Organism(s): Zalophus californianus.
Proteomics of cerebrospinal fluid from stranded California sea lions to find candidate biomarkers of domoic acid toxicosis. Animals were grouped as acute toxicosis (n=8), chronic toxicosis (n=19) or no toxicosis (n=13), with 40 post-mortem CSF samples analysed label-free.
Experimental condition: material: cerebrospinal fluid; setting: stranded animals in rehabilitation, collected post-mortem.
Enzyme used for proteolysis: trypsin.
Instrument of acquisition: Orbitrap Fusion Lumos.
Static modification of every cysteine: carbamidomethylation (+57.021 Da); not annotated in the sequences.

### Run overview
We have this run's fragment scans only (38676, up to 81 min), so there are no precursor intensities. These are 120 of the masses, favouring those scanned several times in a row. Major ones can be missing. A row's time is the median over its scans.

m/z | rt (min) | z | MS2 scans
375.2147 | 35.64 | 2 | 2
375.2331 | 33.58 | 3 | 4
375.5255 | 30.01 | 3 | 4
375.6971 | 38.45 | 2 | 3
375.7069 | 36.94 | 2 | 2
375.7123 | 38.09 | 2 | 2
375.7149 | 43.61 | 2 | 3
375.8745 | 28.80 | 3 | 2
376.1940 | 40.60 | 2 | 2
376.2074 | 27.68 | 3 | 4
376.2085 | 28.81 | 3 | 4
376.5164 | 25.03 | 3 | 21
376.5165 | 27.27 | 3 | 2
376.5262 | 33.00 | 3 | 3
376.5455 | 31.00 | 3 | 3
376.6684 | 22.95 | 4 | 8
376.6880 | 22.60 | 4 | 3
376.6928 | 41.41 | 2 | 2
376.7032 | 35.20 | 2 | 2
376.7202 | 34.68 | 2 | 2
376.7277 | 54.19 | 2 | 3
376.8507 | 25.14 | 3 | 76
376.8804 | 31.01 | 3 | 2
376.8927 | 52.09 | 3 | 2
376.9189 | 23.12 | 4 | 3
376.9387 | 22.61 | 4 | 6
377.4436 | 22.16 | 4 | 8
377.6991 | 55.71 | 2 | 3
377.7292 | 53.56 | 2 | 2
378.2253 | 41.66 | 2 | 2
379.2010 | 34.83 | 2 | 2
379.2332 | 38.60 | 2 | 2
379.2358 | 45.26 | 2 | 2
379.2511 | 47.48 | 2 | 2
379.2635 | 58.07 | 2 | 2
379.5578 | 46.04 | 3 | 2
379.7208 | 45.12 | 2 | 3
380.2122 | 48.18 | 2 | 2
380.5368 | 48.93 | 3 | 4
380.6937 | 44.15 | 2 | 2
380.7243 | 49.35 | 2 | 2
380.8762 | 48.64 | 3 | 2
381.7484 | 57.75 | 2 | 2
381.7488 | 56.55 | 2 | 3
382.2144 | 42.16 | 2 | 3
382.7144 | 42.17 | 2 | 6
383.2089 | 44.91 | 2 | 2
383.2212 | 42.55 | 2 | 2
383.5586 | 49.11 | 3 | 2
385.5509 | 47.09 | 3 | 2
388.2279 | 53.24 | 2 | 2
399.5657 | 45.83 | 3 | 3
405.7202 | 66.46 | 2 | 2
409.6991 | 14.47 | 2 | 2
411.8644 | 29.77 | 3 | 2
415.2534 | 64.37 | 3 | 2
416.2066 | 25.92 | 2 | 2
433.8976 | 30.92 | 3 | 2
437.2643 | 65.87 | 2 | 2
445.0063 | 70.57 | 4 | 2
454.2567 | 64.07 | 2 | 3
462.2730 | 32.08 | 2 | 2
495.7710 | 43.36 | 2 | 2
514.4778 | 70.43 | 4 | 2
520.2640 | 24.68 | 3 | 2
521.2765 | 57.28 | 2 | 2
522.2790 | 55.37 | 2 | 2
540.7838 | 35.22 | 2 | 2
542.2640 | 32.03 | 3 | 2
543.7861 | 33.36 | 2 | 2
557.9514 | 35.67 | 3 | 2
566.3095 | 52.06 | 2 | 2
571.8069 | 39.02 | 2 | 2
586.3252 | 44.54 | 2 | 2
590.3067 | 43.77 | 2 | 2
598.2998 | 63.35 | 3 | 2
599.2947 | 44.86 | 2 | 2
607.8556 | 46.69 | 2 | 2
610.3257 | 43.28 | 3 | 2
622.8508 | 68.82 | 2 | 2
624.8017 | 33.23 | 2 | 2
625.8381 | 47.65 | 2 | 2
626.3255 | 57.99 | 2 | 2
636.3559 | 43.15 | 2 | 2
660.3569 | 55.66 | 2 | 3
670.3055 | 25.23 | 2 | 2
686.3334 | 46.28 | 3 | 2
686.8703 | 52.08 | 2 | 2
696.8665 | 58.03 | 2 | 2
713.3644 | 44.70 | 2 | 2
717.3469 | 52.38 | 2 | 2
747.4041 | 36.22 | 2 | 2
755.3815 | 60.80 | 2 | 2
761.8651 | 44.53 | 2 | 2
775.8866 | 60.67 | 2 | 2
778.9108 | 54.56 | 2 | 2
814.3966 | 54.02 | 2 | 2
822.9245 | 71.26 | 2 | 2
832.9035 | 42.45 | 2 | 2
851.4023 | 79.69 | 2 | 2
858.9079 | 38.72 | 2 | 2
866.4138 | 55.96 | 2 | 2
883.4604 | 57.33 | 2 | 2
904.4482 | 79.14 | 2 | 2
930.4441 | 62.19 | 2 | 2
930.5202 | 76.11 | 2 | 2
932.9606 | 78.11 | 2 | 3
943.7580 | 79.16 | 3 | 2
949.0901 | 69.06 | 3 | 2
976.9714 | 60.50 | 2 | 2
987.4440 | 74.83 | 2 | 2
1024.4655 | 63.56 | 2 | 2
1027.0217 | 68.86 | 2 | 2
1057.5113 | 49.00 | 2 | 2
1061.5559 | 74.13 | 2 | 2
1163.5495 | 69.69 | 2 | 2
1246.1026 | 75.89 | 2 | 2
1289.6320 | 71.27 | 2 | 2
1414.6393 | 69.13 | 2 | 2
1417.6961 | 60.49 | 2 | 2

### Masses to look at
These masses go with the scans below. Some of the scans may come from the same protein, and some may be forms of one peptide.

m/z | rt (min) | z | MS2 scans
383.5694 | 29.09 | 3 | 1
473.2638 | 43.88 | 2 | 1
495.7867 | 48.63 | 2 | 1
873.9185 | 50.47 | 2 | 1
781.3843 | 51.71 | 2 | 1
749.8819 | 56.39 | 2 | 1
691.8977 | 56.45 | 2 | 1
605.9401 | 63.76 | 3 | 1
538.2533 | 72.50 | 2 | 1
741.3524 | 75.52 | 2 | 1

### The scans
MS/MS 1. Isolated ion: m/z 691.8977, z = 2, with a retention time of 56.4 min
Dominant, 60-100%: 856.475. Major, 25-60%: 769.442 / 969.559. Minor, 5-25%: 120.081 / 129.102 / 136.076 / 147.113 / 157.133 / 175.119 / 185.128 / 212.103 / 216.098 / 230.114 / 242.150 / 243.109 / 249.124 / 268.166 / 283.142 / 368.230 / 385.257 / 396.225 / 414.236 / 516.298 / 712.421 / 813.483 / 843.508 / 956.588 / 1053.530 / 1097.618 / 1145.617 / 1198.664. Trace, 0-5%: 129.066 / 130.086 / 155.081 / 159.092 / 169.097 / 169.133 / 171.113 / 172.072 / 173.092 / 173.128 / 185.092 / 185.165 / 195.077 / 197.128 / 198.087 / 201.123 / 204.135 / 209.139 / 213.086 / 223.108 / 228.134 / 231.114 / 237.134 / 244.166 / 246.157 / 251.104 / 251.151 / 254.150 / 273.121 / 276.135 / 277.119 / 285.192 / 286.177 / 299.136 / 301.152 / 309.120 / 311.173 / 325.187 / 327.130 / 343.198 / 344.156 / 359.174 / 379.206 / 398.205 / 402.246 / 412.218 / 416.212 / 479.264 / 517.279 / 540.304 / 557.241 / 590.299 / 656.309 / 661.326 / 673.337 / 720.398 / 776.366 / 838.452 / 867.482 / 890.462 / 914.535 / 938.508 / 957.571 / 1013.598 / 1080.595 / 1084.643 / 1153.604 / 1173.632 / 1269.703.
Candidate peptides: {"LATQLSGPVMPIR": 0.99}
Fragment matches: {"y8": 856.475, "y9": 969.559, "y7": 769.442, "y6": 712.421, "internal-TQ": 230.114, "y1": 175.119, "y3": 385.257, "b2": 185.128, "y10": 1097.618, "y4": 516.298, "a2": 157.133, "y11": 1198.664, "b4-H2O": 396.225, "internal-ATQ-H2O": 283.142, "b4": 414.236, "y3-NH3": 368.230, "internal-QL": 242.150, "internal-TQ-H2O": 212.103, "b3-H2O": 268.166, "y10-NH3": 1080.595, "internal-PV": 197.128, "internal-TQL": 343.198, "internal-LS-CO": 173.128, "internal-LS": 201.123, "internal-AT": 173.092, "internal-GP": 155.081, "internal-ATQ": 301.152, "internal-TQL-H2O": 325.187, "y10-H2O²⁺": 540.304, "internal-PV-CO": 169.133, "b3": 286.177, "internal-GPV": 254.150, "y12": 1269.703}

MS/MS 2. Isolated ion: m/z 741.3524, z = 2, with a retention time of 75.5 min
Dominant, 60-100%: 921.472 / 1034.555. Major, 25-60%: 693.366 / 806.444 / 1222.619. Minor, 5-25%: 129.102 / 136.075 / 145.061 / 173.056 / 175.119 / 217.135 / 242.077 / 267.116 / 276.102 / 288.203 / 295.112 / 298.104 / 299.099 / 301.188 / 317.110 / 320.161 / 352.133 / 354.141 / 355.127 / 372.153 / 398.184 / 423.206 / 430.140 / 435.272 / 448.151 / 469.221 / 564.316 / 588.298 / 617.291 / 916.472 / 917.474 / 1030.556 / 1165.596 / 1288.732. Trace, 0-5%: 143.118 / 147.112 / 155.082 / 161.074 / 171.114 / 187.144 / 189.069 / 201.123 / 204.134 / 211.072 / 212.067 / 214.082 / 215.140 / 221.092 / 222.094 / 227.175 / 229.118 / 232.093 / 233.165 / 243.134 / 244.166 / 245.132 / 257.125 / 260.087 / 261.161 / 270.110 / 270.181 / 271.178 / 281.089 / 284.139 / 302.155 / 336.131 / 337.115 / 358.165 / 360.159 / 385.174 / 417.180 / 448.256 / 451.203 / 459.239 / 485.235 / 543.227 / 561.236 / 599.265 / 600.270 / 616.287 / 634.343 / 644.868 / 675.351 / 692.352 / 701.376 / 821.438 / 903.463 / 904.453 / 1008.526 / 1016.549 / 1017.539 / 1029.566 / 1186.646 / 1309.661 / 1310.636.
Candidate peptides: {"DGSGMLDLEEFLR": 0.99}
Fragment matches: {"y8": 1034.555, "y7": 921.472, "y6": 806.444, "y10": 1222.619, "y4": 564.316, "y9": 1165.596, "y1": 175.119, "b4-H2O": 299.099, "y3": 435.272, "b4": 317.110, "b2": 173.056, "b3-H2O": 242.077, "b5": 448.151, "b5-H2O": 430.140, "a2": 145.061, "internal-SGM": 276.102, "y2": 288.203, "internal-LD-CO": 201.123, "internal-FL": 261.161, "b3": 260.087, "internal-LD": 229.118, "internal-FL-CO": 233.165, "y11": 1309.661, "y7-H2O": 903.463, "internal-GM-CO": 161.074, "internal-GM": 189.069, "internal-LE-CO": 215.140, "b6-H2O": 543.227, "internal-MLD": 360.159, "a3": 232.093, "y2-NH3": 271.178, "internal-ML": 245.132, "internal-DLE": 358.165, "internal-GML": 302.155, "b6": 561.236, "y5-H2O": 675.351, "internal-LE": 243.134, "y8-H2O": 1016.549, "internal-GMLD": 417.180}
Probably co-isolated: MYGVLPWNAFPGK/2 at m/z 740.38, with y1 147.112, y2 204.134, b2 295.112, y3 301.188, b3 352.133, y4 448.256, b4 451.203, y8 916.472

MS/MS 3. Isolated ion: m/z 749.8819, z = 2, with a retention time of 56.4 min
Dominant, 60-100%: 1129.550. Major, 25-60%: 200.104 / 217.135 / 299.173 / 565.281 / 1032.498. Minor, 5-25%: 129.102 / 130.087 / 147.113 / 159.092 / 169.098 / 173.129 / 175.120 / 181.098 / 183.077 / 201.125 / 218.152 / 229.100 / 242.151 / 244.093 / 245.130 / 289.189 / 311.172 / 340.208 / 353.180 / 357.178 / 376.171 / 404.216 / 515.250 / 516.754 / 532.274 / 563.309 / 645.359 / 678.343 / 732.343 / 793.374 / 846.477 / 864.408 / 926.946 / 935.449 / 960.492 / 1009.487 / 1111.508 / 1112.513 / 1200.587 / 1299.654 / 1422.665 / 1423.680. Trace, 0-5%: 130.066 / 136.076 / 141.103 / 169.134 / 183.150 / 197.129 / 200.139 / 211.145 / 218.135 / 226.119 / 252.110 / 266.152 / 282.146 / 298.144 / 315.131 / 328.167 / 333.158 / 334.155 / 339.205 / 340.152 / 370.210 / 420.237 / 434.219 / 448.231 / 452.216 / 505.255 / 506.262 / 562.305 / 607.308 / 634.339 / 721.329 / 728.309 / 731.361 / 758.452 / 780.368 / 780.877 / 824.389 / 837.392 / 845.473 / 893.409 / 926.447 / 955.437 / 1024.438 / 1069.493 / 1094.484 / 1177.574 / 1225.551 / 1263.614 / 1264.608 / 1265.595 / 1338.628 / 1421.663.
Candidate peptides: {"AQVAPPAADMLQMR": 0.99}
Fragment matches: {"y10": 1129.550, "b2": 200.104, "y10²⁺": 565.281, "y9": 1032.498, "b3": 299.173, "y11": 1200.587, "y5": 678.343, "y8": 935.449, "y9²⁺": 516.754, "y12": 1299.654, "y7": 864.408, "b2-NH3": 183.077, "y10-NH3": 1112.513, "y1": 175.120, "y6": 793.374, "internal-AP": 169.098, "b4-NH3": 353.180, "internal-LQ": 242.151, "internal-AP-CO": 141.103, "y3": 434.219, "internal-PPAAD": 452.216, "b3-NH3": 282.146, "b4": 370.210, "internal-APP": 266.152}
Probably co-isolated: MPFPVNHGTSSEDSLLQDAAK/3 at m/z 748.69, with y1 147.113, y2 218.152, b2 229.100, y3 289.189, b3 376.171, y4 404.216, y5 532.274, y6 645.359, y8 845.473, y12 1263.614

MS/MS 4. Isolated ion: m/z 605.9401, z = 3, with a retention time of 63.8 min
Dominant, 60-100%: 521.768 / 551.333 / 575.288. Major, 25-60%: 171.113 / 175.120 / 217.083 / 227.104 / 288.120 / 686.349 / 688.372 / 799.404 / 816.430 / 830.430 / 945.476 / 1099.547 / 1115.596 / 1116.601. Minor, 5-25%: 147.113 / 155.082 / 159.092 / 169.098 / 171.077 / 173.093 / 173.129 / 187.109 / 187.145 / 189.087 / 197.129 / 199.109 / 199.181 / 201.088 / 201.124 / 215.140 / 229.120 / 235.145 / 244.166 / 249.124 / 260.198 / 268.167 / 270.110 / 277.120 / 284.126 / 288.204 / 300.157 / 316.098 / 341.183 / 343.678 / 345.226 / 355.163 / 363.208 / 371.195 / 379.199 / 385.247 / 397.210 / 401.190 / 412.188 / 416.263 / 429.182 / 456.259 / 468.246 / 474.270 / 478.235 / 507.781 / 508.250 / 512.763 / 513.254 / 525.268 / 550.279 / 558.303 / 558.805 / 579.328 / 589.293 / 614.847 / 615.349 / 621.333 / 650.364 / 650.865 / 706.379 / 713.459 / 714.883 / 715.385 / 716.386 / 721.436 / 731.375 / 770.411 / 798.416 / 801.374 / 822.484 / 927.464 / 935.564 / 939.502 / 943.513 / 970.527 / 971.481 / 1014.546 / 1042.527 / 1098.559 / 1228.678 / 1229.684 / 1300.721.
Candidate peptides: unidentified

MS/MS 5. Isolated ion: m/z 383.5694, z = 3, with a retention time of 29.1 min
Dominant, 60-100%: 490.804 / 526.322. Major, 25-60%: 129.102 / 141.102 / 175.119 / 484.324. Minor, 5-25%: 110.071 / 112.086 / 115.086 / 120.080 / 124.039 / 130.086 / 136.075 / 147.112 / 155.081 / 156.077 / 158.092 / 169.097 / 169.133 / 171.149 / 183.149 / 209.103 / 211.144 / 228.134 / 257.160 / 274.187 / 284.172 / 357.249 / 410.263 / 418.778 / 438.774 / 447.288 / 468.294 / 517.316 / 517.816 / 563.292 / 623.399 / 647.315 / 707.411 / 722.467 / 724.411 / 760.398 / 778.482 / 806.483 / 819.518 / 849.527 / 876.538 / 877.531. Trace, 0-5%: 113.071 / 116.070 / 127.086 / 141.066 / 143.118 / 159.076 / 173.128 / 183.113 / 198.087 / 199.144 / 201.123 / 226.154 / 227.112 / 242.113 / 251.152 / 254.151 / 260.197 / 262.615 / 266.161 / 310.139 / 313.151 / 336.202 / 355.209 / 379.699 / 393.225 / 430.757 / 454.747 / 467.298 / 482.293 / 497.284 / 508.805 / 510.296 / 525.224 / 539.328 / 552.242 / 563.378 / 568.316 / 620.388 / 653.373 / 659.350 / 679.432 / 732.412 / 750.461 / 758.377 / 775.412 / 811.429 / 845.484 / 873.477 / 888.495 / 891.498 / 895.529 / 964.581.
Candidate peptides: {"PASGPVRPIVR": 0.99}
Fragment matches: {"y10²⁺": 526.322, "y9²⁺": 490.804, "y1": 175.119, "y4": 484.324, "a2": 141.102, "y7-NH3²⁺": 410.263, "y8-NH3²⁺": 438.774, "y5-NH3": 623.399, "y6-NH3": 722.467, "b2": 169.097, "y10-H2O²⁺ isotope": 517.816, "y10-H2O²⁺": 517.316, "y8²⁺": 447.288, "y7-NH3": 819.518, "y1-NH3": 158.092, "internal-PI-CO": 183.149, "y2-NH3": 257.160, "y8-NH3": 876.538, "y7²⁺": 418.778, "internal-GP": 155.081, "internal-PI": 211.144, "a3": 228.134, "y2": 274.187, "imm. R-NH3": 112.086, "y9-NH3²⁺": 482.293, "internal-AS": 159.076, "y4-NH3": 467.298, "internal-GP-CO": 127.086, "internal-AS-H2O": 141.066, "internal-SGP": 242.113, "internal-GPV": 254.151, "b4": 313.151}

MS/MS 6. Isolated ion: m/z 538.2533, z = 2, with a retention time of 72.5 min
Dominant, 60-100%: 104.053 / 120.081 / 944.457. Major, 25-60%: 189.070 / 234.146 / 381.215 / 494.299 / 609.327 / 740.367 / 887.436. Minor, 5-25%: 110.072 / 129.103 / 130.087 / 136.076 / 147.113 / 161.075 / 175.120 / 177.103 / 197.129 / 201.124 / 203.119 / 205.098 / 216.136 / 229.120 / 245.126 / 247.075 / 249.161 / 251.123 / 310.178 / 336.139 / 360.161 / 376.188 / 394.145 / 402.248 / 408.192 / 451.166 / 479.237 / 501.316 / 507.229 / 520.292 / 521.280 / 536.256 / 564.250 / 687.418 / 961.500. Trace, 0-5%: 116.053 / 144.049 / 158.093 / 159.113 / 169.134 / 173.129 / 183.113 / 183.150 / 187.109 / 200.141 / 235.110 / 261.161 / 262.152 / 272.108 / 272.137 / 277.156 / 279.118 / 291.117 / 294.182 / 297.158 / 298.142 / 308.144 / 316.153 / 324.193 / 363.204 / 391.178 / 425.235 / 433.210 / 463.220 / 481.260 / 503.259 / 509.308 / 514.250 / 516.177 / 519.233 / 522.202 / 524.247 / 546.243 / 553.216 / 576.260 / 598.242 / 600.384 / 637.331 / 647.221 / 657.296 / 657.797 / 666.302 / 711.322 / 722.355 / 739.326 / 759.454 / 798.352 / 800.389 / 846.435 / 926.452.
Candidate peptides: {"MGFMDLFSK": 0.99}
Fragment matches: {"y8": 944.457, "imm. F": 120.081, "imm. M": 104.053, "y6": 740.367, "y3": 381.215, "y5": 609.327, "b2": 189.070, "y2": 234.146, "y7": 887.436, "y4": 494.299, "b3": 336.139, "y1-H2O": 129.103, "y1": 147.113, "a2": 161.075, "internal-GFMD": 451.166, "internal-MDL": 360.161, "internal-FMD": 394.145, "internal-FM-CO": 251.123, "internal-GF-CO": 177.103, "y1-NH3": 130.087, "internal-MD": 247.075, "y2-H2O": 216.136, "internal-DL": 229.120, "internal-DL-CO": 201.124, "internal-FMDL": 507.229, "internal-GF": 205.098, "internal-DLF": 376.188, "y8-H2O": 926.452, "y3-H2O": 363.204, "internal-FS": 235.110, "internal-FM": 279.118, "a3": 308.144, "y6-H2O": 722.355, "internal-LF": 261.161, "internal-DLFS": 463.220}

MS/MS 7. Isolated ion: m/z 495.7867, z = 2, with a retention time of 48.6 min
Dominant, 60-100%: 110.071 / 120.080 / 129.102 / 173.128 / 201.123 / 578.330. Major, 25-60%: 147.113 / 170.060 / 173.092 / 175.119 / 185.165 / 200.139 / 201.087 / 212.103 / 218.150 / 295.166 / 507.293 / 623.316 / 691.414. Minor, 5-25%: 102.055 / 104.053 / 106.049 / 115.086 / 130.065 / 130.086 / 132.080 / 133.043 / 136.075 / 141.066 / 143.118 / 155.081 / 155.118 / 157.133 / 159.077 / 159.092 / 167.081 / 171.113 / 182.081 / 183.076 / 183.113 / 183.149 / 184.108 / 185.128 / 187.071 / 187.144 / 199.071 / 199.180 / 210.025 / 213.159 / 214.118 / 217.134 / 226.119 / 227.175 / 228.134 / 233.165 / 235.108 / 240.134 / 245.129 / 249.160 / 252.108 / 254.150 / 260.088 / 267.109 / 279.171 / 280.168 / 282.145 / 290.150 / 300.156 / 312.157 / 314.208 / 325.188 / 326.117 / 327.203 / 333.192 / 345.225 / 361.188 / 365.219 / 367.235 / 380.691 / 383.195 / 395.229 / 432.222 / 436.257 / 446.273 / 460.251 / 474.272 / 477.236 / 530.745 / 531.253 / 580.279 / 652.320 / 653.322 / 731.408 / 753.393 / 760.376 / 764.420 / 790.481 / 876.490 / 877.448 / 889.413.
Candidate peptides: {"EAVIAAAFAK": 0.99}
Fragment matches: {"imm. F": 120.080, "y2-NH3": 201.123, "y6": 578.330, "y1-H2O": 129.102, "y7": 691.414, "y1": 147.113, "b2": 201.087, "y2-H2O": 200.139, "y5": 507.293, "y2": 218.150, "a2": 173.092, "y1-NH3": 130.086, "y3": 365.219, "b2-H2O": 183.076, "y4": 436.257, "internal-AAAF": 361.188, "a1": 102.055, "y8": 790.481, "y5²⁺": 254.150, "b3": 300.156, "b3-H2O": 282.145, "internal-AAF": 290.150, "internal-AAA": 214.118, "b4-H2O": 395.229, "internal-IAAA": 327.203}

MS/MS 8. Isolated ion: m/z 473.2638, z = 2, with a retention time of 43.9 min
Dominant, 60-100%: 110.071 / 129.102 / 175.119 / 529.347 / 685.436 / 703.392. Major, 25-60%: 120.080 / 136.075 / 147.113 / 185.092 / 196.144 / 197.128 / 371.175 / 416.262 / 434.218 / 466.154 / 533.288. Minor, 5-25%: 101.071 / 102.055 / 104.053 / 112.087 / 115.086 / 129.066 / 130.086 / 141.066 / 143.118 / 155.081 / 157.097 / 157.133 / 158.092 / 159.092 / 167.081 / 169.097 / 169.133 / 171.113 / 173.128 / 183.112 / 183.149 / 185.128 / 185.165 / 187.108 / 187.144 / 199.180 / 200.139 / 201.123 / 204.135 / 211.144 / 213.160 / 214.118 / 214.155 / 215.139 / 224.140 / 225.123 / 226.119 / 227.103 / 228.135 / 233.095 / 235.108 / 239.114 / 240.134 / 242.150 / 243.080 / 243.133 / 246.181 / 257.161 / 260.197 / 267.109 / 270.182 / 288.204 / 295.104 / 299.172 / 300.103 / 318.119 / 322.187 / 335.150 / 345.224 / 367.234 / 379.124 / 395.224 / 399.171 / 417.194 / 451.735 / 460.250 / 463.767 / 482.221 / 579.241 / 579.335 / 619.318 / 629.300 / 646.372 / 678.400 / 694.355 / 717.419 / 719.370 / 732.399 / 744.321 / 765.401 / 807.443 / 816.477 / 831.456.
Candidate peptides: {"EMGVIAAVR": 0.99}
Fragment matches: {"y5": 529.347, "y7": 685.436, "y1": 175.119, "y4": 416.262, "a2": 233.095, "y3": 345.224, "b2-H2O": 243.080, "a1": 102.055, "internal-AAV": 242.150, "y1-NH3": 158.092, "b4-H2O": 399.171, "y8": 816.477, "imm. M": 104.053, "internal-GVI": 270.182, "y2-NH3": 257.161, "b3-H2O": 300.103, "imm. R-NH3": 112.087}

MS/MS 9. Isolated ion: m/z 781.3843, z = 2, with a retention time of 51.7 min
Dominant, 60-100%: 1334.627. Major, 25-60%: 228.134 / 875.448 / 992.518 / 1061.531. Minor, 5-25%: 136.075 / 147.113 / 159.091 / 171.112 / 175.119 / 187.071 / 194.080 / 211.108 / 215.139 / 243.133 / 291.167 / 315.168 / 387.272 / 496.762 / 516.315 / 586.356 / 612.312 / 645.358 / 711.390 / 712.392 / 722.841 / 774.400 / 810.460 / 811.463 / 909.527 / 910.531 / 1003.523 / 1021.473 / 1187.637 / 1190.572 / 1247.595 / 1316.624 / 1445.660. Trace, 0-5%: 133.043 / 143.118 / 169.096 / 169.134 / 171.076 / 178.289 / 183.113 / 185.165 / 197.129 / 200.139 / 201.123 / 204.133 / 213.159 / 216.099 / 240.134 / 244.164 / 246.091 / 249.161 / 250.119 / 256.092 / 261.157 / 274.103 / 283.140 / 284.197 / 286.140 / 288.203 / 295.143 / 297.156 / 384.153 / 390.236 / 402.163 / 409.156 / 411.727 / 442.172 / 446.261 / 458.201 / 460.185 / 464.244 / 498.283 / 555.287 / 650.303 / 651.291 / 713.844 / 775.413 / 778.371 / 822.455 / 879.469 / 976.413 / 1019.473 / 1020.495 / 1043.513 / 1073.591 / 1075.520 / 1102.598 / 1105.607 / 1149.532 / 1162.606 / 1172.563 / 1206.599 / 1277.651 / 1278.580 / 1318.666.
Candidate peptides: {"VQSGEWTEEEVLR": 0.99}
Fragment matches: {"y11": 1334.627, "y8": 1061.531, "y7": 875.448, "b2": 228.134, "y10": 1247.595, "y1": 175.119, "y6": 774.400, "b2-NH3": 211.108, "y5": 645.358, "y9": 1190.572, "imm. W": 159.091, "y4": 516.315, "y12-NH3": 1445.660, "y11-H2O": 1316.624, "y12-H2O²⁺": 722.841, "y3": 387.272, "internal-GE": 187.071, "b3": 315.168, "y2": 288.203, "internal-VL-CO": 185.165, "internal-VL": 213.159, "y8-H2O": 1043.513, "internal-SGE": 274.103, "internal-QSGE": 402.163, "b3-H2O": 297.156, "y9-H2O": 1172.563, "internal-SGEW": 460.185, "a2": 200.139, "internal-QS": 216.099, "internal-SGE-H2O": 256.092}

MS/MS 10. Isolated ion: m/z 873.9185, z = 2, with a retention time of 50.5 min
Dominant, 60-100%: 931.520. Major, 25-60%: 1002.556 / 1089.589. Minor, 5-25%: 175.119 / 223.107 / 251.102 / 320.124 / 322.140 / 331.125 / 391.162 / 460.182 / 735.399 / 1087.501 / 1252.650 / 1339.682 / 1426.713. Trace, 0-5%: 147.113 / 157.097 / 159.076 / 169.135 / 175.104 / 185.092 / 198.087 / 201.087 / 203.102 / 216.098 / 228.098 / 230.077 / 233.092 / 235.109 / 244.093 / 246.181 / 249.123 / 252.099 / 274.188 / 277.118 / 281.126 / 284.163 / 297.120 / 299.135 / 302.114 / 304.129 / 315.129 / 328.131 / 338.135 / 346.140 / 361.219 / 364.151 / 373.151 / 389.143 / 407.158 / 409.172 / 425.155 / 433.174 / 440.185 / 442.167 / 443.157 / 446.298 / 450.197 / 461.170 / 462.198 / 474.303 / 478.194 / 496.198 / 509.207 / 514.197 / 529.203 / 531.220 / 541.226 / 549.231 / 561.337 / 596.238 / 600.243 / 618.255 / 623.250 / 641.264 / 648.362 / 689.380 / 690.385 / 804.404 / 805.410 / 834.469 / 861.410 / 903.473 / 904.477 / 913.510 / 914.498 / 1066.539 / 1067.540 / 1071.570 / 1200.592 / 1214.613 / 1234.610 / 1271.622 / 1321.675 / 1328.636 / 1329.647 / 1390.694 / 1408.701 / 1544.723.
Candidate peptides: {"TTSQDFYVDENTVVK via the M+1 peak": 0.90}
Fragment matches: {"y9 isotope": 1067.540, "y8 isotope": 904.477, "y7 isotope": 805.410, "y7": 804.404, "y8": 903.473, "b2": 203.102, "y1": 147.113, "y9": 1066.539, "b2-H2O": 185.092, "y11 isotope": 1329.647, "y6 isotope": 690.385, "y6": 689.380, "y2": 246.181, "y4": 446.298, "y11": 1328.636}

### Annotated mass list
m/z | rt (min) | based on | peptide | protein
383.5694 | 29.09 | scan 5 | PASGPVRPIVR | RPL13
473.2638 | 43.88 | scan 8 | EMGVIAAVR | CSDE1
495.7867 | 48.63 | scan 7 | EAVIAAAFAK | CAPS
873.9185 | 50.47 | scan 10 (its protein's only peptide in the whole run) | TTSQDFYVDENTVVK via the M+1 peak | SERPINA4 (rests on one peptide)
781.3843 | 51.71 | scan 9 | VQSGEWTEEEVLR | CAPS
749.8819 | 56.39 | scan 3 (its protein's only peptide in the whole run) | AQVAPPAADMLQMR | PI16 (rests on one peptide)
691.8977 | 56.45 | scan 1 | LATQLSGPVMPIR | RPL13
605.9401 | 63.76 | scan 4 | not assigned | -
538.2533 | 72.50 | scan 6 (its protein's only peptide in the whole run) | MGFMDLFSK | SERPINA4 (rests on one peptide)
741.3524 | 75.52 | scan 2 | DGSGMLDLEEFLR | CAPS

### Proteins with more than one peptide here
- Scans 1 and 5: 2 peptides of 60S ribosomal protein L13 (RPL13, A0A6J2EXQ1). These scans cover residues 50-60 and 146-158 of its 211 residues.
- Scans 2, 7 and 9: 3 peptides of Calcyphosin (CAPS, A0A6J2CA09). These scans cover residues 72-84, 95-104 and 130-142 of its 189 residues.
- Scans 6 and 10: 2 peptides of Kallistatin (SERPINA4, A0A6J2B954). These scans cover residues 228-242 and 336-344 of its 427 residues.